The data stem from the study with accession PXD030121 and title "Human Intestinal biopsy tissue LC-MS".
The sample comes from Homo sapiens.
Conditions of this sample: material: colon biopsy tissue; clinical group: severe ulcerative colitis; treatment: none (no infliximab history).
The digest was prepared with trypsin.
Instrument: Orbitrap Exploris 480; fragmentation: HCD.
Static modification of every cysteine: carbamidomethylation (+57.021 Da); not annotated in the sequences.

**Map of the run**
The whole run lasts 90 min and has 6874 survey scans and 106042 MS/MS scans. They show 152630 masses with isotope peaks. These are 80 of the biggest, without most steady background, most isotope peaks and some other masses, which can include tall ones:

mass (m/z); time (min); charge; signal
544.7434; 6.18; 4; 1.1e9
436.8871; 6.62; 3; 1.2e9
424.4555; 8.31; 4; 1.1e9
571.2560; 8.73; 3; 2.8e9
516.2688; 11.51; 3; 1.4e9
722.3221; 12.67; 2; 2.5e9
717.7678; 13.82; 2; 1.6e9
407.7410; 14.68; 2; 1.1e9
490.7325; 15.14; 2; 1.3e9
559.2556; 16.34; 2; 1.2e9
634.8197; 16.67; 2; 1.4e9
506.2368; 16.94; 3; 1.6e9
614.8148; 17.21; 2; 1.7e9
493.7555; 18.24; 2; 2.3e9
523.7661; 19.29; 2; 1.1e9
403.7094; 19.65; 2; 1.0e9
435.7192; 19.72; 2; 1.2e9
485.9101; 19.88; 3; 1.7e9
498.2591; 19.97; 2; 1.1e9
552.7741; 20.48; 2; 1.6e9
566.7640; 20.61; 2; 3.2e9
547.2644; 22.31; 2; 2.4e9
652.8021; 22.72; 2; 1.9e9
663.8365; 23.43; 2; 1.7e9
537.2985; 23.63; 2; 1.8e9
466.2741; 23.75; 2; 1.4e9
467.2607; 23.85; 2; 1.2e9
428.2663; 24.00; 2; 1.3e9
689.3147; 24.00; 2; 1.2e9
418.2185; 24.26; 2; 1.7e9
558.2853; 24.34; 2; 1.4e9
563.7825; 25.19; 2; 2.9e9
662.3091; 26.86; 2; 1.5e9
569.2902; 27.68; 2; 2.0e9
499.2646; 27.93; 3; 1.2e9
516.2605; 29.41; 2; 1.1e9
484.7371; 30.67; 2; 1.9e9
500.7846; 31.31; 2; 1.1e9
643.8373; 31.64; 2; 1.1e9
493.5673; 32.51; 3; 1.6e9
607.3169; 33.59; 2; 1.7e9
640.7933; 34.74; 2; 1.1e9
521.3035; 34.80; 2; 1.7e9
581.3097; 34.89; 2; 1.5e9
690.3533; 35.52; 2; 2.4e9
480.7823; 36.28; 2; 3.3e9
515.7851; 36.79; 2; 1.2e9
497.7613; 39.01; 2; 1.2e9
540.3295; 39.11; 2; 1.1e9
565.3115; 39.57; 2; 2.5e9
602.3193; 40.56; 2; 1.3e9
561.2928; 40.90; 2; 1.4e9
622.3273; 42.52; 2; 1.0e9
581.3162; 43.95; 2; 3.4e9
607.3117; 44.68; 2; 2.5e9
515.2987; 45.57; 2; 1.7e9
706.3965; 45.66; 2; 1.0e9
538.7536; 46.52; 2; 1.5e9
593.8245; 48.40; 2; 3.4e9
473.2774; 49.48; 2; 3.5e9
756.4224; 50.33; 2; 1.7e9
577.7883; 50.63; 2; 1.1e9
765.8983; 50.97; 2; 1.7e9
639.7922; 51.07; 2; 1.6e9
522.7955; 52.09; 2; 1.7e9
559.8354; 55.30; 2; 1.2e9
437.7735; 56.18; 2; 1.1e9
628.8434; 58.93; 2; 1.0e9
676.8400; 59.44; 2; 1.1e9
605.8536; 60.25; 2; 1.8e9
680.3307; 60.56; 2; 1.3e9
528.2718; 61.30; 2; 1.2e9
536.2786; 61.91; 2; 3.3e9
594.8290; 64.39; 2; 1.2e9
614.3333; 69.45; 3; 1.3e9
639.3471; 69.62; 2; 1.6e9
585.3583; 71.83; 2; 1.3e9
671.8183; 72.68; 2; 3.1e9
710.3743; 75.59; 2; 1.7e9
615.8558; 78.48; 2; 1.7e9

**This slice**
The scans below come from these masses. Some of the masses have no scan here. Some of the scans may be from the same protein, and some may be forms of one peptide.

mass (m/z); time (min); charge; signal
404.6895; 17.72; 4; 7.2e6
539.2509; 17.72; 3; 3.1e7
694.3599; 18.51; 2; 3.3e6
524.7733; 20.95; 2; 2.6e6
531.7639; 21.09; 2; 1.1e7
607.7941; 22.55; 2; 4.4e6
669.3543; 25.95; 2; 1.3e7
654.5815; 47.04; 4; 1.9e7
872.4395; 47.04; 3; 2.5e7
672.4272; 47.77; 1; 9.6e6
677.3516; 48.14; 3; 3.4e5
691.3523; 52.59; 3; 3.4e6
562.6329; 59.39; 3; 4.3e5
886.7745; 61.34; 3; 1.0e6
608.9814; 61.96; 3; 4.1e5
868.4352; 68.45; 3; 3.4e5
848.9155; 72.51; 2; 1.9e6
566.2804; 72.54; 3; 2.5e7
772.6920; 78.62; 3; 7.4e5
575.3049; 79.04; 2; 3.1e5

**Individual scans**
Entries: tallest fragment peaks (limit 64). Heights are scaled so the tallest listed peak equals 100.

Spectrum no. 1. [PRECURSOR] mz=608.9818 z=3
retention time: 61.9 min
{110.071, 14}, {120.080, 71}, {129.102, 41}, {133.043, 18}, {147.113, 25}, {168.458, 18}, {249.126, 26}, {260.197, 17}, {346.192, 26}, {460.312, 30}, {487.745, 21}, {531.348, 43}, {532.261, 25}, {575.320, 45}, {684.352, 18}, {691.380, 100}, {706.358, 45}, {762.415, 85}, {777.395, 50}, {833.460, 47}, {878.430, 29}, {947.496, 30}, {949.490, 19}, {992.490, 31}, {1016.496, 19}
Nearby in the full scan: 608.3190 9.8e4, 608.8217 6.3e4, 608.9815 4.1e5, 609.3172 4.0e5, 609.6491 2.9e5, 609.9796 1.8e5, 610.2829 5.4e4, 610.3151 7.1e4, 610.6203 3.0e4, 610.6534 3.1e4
Best match: KLAFDMATNAACASLLK
Confidence: 99%
Assignments: 120.080 [imm. F]; 129.102 [y1-H2O]; 133.043 [imm. C(cam)]; 147.113 [y1]; 260.197 [y2]; 346.192 [y6++]; 460.312 [y4]; 487.745 [b9-H2O++]; 531.348 [y5]; 532.261 [b10++]; 575.320 [b5]; 691.380 [y6]; 706.358 [b6]; 762.415 [y7]; 777.395 [b7]; 833.460 [y8]; 878.430 [b8]; 947.496 [y9]; 992.490 [b9]

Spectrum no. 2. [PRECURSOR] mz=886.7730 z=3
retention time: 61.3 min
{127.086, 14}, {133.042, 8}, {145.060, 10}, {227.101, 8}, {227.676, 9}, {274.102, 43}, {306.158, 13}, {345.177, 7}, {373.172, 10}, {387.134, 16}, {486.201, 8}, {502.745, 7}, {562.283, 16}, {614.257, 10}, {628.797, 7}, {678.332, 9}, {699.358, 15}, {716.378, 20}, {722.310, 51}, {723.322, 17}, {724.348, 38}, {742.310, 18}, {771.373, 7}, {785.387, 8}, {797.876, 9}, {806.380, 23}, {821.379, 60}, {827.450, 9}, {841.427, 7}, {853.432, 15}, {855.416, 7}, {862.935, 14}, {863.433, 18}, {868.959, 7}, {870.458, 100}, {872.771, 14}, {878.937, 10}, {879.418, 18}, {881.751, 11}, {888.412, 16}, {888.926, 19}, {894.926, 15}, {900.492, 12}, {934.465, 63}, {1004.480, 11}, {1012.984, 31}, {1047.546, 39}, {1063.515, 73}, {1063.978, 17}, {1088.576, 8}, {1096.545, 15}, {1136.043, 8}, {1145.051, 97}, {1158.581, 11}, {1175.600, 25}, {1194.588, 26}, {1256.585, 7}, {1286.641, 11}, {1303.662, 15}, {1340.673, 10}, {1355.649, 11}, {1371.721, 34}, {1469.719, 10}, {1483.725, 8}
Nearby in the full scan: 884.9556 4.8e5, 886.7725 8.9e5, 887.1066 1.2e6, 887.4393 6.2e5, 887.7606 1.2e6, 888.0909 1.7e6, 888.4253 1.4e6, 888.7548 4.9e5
Best match: RPACTLK(+43.01)PECVQQLLVCSQEAK
Confidence: 90%
Assignments: 133.042 [imm. C(cam)]; 227.101 [int. PE]; 387.134 [int. PEC]; 486.201 [int. PECV]; 562.283 [y5]; 614.257 [int. PECVQ]; 628.797 [b10++]; 678.332 [b11++]; 699.358 [b6]; 722.310 [y6]; 797.876 [b13-NH3++]; 806.380 [b13++]; 821.379 [y7]; 853.432 [b7-NH3]; 862.935 [b14++]; 863.433 [b14++ iso1]; 870.458 [b7]; 894.926 [y15++]; 934.465 [y8]; 1047.546 [y9]; 1096.545 [b9]; 1158.581 [y10-NH3]; 1175.600 [y10]; 1194.588 [y20-NH3++]; 1256.585 [b10]; 1286.641 [y11-NH3]; 1303.662 [y11]; 1355.649 [b11]; 1483.725 [b12]

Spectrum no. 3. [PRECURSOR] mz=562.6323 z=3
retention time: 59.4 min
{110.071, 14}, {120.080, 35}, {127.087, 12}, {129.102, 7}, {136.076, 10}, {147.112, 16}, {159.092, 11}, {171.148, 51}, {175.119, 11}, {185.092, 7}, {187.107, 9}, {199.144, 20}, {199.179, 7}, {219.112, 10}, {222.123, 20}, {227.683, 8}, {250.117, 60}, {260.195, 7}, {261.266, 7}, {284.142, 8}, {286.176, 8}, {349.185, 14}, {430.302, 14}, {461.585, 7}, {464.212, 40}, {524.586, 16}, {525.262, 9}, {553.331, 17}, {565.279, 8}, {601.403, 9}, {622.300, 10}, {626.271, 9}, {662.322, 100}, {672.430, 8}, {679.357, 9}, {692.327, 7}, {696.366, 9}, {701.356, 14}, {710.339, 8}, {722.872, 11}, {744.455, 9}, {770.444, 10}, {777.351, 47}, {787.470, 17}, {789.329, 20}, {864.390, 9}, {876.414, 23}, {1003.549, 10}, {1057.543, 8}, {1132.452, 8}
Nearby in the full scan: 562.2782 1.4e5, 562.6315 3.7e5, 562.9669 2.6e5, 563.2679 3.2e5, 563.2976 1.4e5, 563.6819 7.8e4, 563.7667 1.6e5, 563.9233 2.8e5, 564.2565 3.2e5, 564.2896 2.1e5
Best match: VVSPWNSEDAK(+43.01)GLIK
Confidence: 90%
Assignments: 129.102 [y1-H2O]; 147.112 [y1]; 159.092 [imm. W]; 171.148 [a2]; 199.144 [b2]; 260.195 [y2]; 286.176 [b3]; 430.302 [y4]; 601.403 [y5]; 672.430 [y6]; 770.444 [y7-NH3]; 787.470 [y7]; 1003.549 [y9]

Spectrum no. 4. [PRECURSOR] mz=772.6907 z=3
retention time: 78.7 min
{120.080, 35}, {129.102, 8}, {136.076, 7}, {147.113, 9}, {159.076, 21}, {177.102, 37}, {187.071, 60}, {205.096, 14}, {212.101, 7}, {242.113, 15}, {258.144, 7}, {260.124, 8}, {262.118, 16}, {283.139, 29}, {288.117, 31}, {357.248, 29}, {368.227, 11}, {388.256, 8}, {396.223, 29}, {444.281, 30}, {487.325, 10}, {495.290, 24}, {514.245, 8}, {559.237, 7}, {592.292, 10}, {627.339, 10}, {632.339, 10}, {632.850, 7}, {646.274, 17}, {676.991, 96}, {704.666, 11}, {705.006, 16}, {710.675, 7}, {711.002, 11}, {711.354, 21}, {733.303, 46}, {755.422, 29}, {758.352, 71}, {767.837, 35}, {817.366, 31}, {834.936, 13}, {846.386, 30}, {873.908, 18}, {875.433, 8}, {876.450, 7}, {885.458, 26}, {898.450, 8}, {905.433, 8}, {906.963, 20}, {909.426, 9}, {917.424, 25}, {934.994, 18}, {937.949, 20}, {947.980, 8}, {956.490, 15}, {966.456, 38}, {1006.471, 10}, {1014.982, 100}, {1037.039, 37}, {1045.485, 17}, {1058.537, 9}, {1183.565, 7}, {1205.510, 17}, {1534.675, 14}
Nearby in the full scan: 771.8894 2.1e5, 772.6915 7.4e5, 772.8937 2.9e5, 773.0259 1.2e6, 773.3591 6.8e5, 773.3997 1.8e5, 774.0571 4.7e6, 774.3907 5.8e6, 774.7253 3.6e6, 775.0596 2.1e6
Best match: DATPGGAIVSELCQALSSSHCR
Confidence: 99%
Assignments: 159.076 [a2]; 187.071 [b2]; 212.101 [int. PGG]; 260.124 [a3]; 283.139 [int. PGGA]; 288.117 [b3]; 396.223 [int. PGGAI]; 495.290 [int. PGGAIV]; 514.245 [y9-H2O++]; 559.237 [y4]; 646.274 [y5]; 676.991 [y19+++]; 710.675 [y20+++]; 733.303 [y6]; 767.837 [y13++]; 817.366 [y14++]; 846.386 [y7]; 873.908 [y15++]; 909.426 [y16++]; 917.424 [y8]; 937.949 [y17++]; 966.456 [y18++]; 1006.471 [y19-NH3++]; 1014.982 [y19++]; 1045.485 [y9]; 1205.510 [y10]; 1534.675 [y13]

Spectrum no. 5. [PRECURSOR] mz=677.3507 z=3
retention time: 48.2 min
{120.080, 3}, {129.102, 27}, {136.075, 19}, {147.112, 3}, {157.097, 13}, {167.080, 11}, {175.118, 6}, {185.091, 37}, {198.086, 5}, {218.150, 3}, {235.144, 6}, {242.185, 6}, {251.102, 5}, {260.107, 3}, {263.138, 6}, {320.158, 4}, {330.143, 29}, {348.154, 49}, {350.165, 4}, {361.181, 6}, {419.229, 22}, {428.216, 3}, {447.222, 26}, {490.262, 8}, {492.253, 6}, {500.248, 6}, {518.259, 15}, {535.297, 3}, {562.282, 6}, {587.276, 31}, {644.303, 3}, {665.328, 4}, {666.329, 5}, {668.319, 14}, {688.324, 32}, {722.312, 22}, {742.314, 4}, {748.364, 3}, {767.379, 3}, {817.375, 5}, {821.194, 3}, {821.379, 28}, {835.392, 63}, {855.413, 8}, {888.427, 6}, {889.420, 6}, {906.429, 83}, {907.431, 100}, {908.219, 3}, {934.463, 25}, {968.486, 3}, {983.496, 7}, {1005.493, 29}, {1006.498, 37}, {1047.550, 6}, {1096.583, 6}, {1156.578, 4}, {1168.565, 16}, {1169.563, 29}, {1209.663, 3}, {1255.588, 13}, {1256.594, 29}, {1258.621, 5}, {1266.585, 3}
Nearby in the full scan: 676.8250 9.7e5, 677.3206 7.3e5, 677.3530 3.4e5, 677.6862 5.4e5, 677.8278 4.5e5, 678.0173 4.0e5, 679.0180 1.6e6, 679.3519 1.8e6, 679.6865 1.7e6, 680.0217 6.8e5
Against scan 2, the neutral mass is about 628.27 Da lighter. Shared peaks include scan 2's y5, y6, y7, y8 and y9. Shifted by that mass, divided by the ion's charge: scan 2's b7 to 242.185 (b2 here), b13++ to 492.253 (b8++ here).
Best match: LKPECVQQLLVCSQEAK
Confidence: 90%
Assignments: 129.102 [y1-H2O]; 147.112 [y1]; 218.150 [y2]; 242.185 [b2]; 492.253 [b8++]; 562.282 [y5]; 722.312 [y6]; 821.379 [y7]; 934.463 [y8]; 983.496 [b8]; 1047.550 [y9]; 1096.583 [b9]; 1209.663 [b10]

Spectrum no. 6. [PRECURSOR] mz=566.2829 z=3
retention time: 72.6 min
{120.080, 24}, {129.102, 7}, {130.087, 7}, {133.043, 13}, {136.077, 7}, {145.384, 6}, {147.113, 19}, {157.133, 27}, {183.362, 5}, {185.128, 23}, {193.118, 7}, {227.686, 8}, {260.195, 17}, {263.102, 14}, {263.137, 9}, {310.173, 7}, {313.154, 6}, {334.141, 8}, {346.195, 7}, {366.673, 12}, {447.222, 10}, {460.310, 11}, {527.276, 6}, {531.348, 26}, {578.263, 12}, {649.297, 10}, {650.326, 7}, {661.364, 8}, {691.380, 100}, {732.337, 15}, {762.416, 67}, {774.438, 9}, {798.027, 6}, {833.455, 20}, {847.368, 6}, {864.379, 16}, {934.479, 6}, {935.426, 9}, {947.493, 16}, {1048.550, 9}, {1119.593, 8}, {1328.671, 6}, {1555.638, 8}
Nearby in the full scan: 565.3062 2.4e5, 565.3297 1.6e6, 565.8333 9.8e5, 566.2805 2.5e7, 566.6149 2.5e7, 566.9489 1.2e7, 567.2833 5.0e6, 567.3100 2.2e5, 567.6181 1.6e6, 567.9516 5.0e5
Against scan 1, the neutral mass is about 128.10 Da lighter. Shared peaks include that scan's y2, y4, y5, y6, y6++, y7, y8 and y9. Shifted by that mass: scan 1's b5 to 447.222 (b4 here), b6 to 578.263 (b5 here), b7 to 649.297 (b6 here), b9 to 864.379 (b8 here).
Best match: LAFDMATNAACASLLK
Confidence: 99%
Assignments: 120.080 [imm. F]; 129.102 [y1-H2O]; 130.087 [y1-NH3]; 133.043 [imm. C(cam)]; 147.113 [y1]; 157.133 [a2]; 185.128 [b2]; 260.195 [y2]; 263.102 [int. FD]; 334.141 [int. AFD]; 346.195 [y6++]; 447.222 [b4]; 460.310 [y4]; 531.348 [y5]; 578.263 [b5]; 649.297 [b6]; 691.380 [y6]; 732.337 [b7-H2O]; 762.416 [y7]; 833.455 [y8]; 847.368 [b8-NH3]; 864.379 [b8]; 935.426 [b9]; 947.493 [y9]; 1048.550 [y10]; 1119.593 [y11]

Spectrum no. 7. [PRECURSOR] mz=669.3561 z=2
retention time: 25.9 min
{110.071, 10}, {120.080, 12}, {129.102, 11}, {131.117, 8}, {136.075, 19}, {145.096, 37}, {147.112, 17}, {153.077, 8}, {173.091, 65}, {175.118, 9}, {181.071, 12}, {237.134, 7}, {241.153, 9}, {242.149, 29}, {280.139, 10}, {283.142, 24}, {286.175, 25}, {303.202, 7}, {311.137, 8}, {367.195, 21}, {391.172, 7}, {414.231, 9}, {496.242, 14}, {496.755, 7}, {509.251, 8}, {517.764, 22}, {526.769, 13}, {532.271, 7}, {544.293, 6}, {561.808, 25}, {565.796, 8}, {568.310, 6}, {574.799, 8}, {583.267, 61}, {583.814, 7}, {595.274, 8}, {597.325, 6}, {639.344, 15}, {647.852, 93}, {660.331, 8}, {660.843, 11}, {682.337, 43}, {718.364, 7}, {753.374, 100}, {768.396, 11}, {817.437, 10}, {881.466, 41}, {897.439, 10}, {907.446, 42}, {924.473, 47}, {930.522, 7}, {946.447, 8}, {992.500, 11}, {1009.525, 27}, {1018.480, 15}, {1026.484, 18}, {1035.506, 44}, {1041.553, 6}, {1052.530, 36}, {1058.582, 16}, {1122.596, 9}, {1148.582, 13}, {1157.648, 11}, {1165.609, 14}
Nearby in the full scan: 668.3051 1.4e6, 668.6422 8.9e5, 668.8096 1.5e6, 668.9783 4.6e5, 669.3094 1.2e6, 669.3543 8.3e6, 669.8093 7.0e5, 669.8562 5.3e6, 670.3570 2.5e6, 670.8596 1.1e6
Best match: TAIQK(+43.01)AVSEGYK
Confidence: 90%
Assignments: 129.102 [y1-H2O]; 136.075 [imm. Y]; 145.096 [a2]; 147.112 [y1]; 173.091 [b2]; 242.149 [int. IQ]; 286.175 [b3]; 367.195 [y3]; 414.231 [b4]; 496.242 [y4]; 517.764 [y9-H2O++]; 526.769 [y9++]; 568.310 [b5-NH3]; 574.799 [y10-NH3++]; 583.267 [y5]; 639.344 [b6-NH3]; 660.843 [parent-NH3++]; 682.337 [y6]; 753.374 [y7]; 907.446 [y8-NH3]; 924.473 [y8]; 1035.506 [y9-NH3]; 1052.530 [y9]; 1148.582 [y10-NH3]; 1165.609 [y10]

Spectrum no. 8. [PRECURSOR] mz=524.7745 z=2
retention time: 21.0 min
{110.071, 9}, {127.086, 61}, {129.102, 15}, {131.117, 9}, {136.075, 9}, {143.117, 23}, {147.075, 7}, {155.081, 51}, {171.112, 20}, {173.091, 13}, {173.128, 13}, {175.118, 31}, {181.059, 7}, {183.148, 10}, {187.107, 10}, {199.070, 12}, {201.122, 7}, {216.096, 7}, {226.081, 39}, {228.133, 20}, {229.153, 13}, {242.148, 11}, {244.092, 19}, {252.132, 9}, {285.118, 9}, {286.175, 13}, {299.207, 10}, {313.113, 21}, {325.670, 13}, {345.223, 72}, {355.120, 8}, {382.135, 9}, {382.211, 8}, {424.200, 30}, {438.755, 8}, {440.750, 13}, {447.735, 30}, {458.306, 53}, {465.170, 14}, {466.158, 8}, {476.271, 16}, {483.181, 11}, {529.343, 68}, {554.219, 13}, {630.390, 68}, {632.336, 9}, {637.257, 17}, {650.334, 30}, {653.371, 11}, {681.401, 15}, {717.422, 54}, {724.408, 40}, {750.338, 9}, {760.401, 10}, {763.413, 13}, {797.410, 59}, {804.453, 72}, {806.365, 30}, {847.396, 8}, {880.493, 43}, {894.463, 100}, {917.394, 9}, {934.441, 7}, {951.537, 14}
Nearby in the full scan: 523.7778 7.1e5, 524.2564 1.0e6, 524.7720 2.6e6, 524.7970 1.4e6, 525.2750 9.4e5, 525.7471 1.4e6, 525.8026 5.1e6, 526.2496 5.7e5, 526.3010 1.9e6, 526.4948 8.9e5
Best match: GPPPEADLPR
Confidence: 90%
Assignments: 127.086 [a2]; 155.081 [b2]; 175.118 [y1]; 252.132 [b3]; 447.735 [y8++]; 797.410 [y7]; 894.463 [y8]

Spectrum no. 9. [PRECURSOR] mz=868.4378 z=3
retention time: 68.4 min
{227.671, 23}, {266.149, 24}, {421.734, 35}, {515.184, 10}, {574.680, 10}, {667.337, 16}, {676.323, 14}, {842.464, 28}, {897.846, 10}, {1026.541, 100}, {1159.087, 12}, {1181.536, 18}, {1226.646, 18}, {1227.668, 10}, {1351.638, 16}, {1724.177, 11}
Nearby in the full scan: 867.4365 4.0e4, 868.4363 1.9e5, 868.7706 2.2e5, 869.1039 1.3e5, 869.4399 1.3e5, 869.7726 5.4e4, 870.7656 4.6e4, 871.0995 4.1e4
Best match: SNSPPALGPEACPVSLPSPPEASTLK
Confidence: 60%
Assignments: 266.149 [int. PPA]; 421.734 [y8++]; 667.337 [b7]; 842.464 [y8]; 1026.541 [y10]; 1181.536 [b12]; 1226.646 [y12]

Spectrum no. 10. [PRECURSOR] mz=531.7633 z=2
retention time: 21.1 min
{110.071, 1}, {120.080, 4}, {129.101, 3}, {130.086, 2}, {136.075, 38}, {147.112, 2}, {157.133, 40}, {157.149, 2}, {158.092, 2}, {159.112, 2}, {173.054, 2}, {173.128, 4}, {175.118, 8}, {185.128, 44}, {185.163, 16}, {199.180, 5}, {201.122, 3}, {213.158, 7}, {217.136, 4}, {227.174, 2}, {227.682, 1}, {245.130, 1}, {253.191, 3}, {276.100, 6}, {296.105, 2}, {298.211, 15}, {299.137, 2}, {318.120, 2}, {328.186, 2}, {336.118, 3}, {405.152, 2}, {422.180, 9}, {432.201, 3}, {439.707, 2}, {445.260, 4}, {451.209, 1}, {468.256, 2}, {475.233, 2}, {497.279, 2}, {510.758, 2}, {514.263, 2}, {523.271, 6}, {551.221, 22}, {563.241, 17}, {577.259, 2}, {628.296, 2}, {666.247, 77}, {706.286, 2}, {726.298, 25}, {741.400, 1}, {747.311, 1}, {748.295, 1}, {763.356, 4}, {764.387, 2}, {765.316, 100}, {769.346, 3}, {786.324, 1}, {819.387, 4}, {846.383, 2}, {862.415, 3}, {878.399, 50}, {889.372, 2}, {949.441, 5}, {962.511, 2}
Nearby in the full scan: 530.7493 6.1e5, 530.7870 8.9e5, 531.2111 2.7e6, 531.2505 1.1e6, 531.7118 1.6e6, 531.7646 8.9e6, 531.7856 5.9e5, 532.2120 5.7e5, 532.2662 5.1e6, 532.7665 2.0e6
Best match: ALIVDESCR
Confidence: 99%
Assignments: 157.133 [a2]; 158.092 [y1-NH3]; 175.118 [y1]; 185.128 [b2]; 185.163 [int. IV-CO]; 199.180 [int. LI-CO]; 213.158 [int. IV]; 227.174 [int. LI]; 298.211 [b3]; 318.120 [y2-NH3]; 328.186 [int. IVD]; 405.152 [y3-NH3]; 422.180 [y3]; 439.707 [y7++]; 551.221 [y4]; 666.247 [y5]; 747.311 [y6-H2O]; 748.295 [y6-NH3]; 765.316 [y6]; 878.399 [y7]

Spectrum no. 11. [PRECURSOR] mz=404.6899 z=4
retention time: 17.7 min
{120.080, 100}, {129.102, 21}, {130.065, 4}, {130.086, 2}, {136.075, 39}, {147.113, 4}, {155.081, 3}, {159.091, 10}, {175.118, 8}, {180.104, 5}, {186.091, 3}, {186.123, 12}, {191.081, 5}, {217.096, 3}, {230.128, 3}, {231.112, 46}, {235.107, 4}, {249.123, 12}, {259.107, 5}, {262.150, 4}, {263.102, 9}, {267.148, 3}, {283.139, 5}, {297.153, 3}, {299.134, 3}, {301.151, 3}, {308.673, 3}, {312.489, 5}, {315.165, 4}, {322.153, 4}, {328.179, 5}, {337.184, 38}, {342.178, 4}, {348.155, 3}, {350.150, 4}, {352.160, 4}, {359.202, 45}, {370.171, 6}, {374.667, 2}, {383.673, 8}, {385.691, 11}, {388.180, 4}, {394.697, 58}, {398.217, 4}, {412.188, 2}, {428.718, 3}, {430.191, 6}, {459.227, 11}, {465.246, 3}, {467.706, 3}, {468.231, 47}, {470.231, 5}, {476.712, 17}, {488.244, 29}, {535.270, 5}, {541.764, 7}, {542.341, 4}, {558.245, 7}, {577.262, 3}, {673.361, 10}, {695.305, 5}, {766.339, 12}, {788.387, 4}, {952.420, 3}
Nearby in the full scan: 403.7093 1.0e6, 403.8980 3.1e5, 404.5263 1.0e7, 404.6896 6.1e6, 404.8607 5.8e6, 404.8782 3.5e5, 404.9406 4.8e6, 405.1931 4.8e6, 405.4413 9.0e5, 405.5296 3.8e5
Best match: AGSTALYWACHGGHK
Confidence: 99%
Assignments: 129.102 [y1-H2O]; 130.086 [y1-NH3]; 136.075 [imm. Y]; 147.113 [y1]; 159.091 [imm. W]; 267.148 [y2-NH3]; 299.134 [b4-H2O]; 348.155 [y6++]; 370.171 [b5-H2O]; 383.673 [y7++]; 388.180 [b5]; 398.217 [y4]; 476.712 [y8++]; 535.270 [y5]; 558.245 [y9++]; 695.305 [y6]; 766.339 [y7]; 952.420 [y8]

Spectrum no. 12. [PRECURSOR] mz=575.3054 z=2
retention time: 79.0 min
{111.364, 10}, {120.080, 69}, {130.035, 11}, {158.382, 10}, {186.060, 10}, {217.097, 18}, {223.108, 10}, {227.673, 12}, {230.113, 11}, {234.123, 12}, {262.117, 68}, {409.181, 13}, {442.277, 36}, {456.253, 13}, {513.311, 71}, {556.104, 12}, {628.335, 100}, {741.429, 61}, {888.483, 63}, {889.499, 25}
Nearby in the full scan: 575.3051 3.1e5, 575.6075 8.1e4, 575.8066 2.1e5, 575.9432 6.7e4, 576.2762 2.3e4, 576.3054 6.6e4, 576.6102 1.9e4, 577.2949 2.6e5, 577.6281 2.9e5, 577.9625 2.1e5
Best match: FNFLDAPAVR
Confidence: 99%
Assignments: 120.080 [imm. F]; 234.123 [a2]; 262.117 [b2]; 409.181 [b3]; 442.277 [y4]; 513.311 [y5]; 628.335 [y6]; 741.429 [y7]; 888.483 [y8]

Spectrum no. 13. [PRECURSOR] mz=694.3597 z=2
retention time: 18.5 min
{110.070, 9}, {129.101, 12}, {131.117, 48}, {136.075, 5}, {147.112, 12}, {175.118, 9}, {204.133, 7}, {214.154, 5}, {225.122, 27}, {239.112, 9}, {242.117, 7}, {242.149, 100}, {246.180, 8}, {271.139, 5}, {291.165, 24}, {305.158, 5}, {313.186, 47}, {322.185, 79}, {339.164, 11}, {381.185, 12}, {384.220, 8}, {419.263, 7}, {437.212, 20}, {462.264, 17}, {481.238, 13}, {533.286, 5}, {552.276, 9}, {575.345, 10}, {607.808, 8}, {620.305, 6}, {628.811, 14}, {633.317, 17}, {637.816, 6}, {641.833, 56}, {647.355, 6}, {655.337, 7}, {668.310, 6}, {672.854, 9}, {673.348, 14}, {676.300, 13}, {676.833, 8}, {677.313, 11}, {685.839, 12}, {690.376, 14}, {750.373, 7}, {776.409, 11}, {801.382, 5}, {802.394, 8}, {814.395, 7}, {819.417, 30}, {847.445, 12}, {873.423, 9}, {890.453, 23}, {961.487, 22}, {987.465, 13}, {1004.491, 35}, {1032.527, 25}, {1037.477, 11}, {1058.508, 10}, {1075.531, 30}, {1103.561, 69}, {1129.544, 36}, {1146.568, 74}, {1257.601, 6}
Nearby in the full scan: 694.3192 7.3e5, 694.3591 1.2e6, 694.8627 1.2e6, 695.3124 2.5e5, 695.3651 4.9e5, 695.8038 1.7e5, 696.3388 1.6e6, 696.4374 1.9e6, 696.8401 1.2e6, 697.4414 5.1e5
Best match: LQAANAEDIK(+43.01)SGK
Confidence: 90%
Assignments: 129.101 [y1-H2O]; 147.112 [y1]; 204.133 [y2]; 214.154 [a2]; 225.122 [b2-NH3]; 242.149 [b2]; 271.139 [int. QAA]; 291.165 [y3]; 313.186 [b3]; 384.220 [b4]; 437.212 [y8-NH3++]; 462.264 [y4]; 481.238 [b5-NH3]; 552.276 [b6-NH3]; 575.345 [y5]; 628.811 [y12-H2O++]; 637.816 [y12++]; 673.348 [y6-NH3]; 685.839 [parent-NH3++]; 690.376 [y6]; 802.394 [y7-NH3]; 819.417 [y7]; 873.423 [y8-NH3]; 890.453 [y8]; 987.465 [y9-NH3]; 1004.491 [y9]; 1058.508 [y10-NH3]; 1075.531 [y10]; 1129.544 [y11-NH3]; 1146.568 [y11]; 1257.601 [y12-NH3]

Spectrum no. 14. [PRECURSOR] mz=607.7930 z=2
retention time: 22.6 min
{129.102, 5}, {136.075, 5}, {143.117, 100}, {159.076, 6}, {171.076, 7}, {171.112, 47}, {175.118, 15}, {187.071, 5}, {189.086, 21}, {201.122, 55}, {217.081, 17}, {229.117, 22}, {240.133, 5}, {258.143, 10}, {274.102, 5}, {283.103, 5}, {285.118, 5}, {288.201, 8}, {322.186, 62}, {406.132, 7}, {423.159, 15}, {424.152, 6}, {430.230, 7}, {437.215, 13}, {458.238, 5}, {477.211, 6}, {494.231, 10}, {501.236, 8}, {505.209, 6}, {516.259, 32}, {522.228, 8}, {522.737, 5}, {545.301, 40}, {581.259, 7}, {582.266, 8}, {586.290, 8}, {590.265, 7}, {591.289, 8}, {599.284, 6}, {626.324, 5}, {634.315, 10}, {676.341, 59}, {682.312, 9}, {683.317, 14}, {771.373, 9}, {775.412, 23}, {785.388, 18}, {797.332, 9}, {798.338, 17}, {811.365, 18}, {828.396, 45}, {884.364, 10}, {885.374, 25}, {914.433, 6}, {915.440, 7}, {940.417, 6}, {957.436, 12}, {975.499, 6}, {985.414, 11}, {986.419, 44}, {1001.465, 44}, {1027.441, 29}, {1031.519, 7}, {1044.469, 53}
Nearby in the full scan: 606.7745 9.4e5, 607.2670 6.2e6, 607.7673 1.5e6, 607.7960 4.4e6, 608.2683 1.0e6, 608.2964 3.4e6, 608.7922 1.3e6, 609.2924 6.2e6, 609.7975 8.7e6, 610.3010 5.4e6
Best match: AVSEGYK(+43.01)DFR
Confidence: 90%
Assignments: 136.075 [imm. Y]; 143.117 [a2]; 159.076 [int. EG-CO]; 171.112 [b2]; 175.118 [y1]; 187.071 [int. EG]; 189.086 [int. SE-CO]; 217.081 [int. SE]; 240.133 [b3-H2O]; 258.143 [b3]; 274.102 [int. SEG]; 322.186 [y2]; 437.215 [y3]; 522.737 [y8++]; 591.289 [y4-NH3]; 771.373 [y5]; 811.365 [y6-NH3]; 828.396 [y6]; 940.417 [y7-NH3]; 957.436 [y7]; 1027.441 [y8-NH3]; 1044.469 [y8]

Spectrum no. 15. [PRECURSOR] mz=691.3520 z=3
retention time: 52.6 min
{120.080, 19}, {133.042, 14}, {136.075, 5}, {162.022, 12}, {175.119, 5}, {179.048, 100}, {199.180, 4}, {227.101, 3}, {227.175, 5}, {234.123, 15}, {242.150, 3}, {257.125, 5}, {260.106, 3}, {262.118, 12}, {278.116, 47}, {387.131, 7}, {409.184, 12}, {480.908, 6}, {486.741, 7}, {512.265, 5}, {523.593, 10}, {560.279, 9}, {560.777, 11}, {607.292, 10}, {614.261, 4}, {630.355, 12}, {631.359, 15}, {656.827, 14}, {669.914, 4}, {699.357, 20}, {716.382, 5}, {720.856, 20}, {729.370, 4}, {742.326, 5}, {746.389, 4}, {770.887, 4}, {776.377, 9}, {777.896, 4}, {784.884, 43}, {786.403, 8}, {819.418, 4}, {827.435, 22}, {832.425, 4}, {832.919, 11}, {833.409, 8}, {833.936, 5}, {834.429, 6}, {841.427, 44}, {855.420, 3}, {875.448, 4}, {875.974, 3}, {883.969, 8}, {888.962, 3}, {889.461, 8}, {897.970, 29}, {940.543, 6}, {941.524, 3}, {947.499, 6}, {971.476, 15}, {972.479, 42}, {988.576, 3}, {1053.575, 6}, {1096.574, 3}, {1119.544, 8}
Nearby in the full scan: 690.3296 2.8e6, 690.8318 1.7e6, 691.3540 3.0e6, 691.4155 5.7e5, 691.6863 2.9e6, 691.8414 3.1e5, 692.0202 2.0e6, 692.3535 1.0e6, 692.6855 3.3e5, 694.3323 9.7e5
Best match: RPACTLKPECVQQLLVC
Confidence: 99%
Assignments: 133.042 [imm. C(cam)]; 179.048 [y1]; 199.180 [int. LL-CO]; 227.101 [int. PE]; 227.175 [int. LL]; 242.150 [int. QL]; 257.125 [int. QQ]; 260.106 [y2-H2O]; 278.116 [y2]; 387.131 [int. PEC]; 607.292 [b10++]; 614.261 [int. PECVQ]; 656.827 [b11++]; 699.357 [b6]; 720.856 [b12++]; 776.377 [b13-NH3++]; 784.884 [b13++]; 832.425 [b14-H2O++]; 832.919 [b14-NH3++]; 841.427 [b14++]; 888.962 [b15-H2O++]; 889.461 [b15-NH3++]; 897.970 [b15++]; 947.499 [b16++]

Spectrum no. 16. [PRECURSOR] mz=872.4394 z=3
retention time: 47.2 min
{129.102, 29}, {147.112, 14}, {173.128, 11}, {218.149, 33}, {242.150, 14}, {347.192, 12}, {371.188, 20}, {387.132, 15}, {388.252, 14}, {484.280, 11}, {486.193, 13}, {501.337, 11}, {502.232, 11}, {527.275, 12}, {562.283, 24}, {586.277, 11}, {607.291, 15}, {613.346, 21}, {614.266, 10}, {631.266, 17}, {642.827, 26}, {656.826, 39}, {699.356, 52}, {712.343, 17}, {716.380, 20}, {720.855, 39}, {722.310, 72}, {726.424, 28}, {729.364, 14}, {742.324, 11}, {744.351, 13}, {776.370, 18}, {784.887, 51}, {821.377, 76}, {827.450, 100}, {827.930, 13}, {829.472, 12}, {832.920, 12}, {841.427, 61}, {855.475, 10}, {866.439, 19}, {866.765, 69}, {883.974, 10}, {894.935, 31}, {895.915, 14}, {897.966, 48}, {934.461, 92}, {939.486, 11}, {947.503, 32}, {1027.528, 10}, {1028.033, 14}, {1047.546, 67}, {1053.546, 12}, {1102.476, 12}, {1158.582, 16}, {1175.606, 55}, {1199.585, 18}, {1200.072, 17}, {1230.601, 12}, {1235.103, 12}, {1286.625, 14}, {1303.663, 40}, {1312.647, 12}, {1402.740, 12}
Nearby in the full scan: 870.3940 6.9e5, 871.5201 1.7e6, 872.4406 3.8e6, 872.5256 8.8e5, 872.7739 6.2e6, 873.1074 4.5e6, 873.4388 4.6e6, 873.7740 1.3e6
Compared with scan 2, this peptide measures about 43.00 Da lighter. The peaks in common include that scan's y5, y6, y7, y8, y9, y10, y11 and y15++. Moved by the same mass, divided by the ion's charge: scan 2's b7 to 827.450, b9 to 1053.546, b10++ to 607.291, b11 to 1312.647, b11++ to 656.826.
Best match: RPACTLKPECVQQLLVCSQEAK
Confidence: 99%
Assignments: 129.102 [y1-H2O]; 147.112 [y1]; 218.149 [y2]; 242.150 [int. QL]; 347.192 [y3]; 387.132 [int. PEC]; 527.275 [b9++]; 562.283 [y5]; 586.277 [b5]; 607.291 [b10++]; 656.826 [b11++]; 699.356 [b6]; 712.343 [b12-NH3++]; 720.855 [b12++]; 722.310 [y6]; 776.370 [b13-NH3++]; 784.887 [b13++]; 821.377 [y7]; 827.450 [b7]; 832.920 [b14-NH3++]; 841.427 [b14++]; 866.439 [parent-H2O+++]; 866.765 [parent-NH3+++]; 894.935 [y15++]; 897.966 [b15++]; 934.461 [y8]; 947.503 [b16++]; 1027.528 [b17++]; 1028.033 [b17++ iso1]; 1047.546 [y9]; 1053.546 [b9]; 1158.582 [y10-NH3]; 1175.606 [y10]; 1199.585 [b20++]; 1235.103 [b21++]; 1286.625 [y11-NH3]; 1303.663 [y11]; 1312.647 [b11]; 1402.740 [y12]

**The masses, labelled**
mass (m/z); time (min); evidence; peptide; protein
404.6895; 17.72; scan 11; AGSTALYWACHGGHK; OSTF1
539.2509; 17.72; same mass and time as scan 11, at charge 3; AGSTALYWACHGGHK; OSTF1
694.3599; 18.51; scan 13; LQAANAEDIK(+43.01)SGK; NUCB1
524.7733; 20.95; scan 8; GPPPEADLPR; SHARPIN
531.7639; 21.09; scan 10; ALIVDESCR; PPP1R18
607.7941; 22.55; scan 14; AVSEGYK(+43.01)DFR; CDA
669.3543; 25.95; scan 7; TAIQK(+43.01)AVSEGYK; CDA
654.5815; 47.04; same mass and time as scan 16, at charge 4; RPACTLKPECVQQLLVCSQEAK; CDA
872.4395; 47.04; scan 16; RPACTLKPECVQQLLVCSQEAK; CDA
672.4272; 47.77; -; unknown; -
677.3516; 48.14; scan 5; LKPECVQQLLVCSQEAK; CDA
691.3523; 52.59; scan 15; RPACTLKPECVQQLLVC; CDA
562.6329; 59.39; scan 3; VVSPWNSEDAK(+43.01)GLIK; PDHB
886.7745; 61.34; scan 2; RPACTLK(+43.01)PECVQQLLVCSQEAK; CDA
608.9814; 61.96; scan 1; KLAFDMATNAACASLLK; OSTF1
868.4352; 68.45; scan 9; SNSPPALGPEACPVSLPSPPEASTLK (uncertain); SHARPIN, if the peptide is right
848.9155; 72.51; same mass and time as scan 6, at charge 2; LAFDMATNAACASLLK; OSTF1
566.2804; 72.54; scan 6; LAFDMATNAACASLLK; OSTF1
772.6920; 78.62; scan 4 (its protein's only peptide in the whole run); DATPGGAIVSELCQALSSSHCR; TIRAP (rests on one peptide)
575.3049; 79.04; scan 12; FNFLDAPAVR; PDHB

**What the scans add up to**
- Scans 1, 6 and 11: 3 peptides of Osteoclast-stimulating factor 1 (OSTF1, Q92882). These scans cover residues 105-119 and 174-190 of its 214 residues.
- Scans 2, 5, 7, 14, 15 and 16: 5 peptides of Cytidine deaminase (CDA, P32320). These scans cover residues 5-26 and 69-83 of its 146 residues.
- Scans 3 and 12: 2 peptides of Pyruvate dehydrogenase E1 component subunit beta, mitochondrial (PDHB, P11177). These scans cover residues 174-188 and 315-324 of its 359 residues.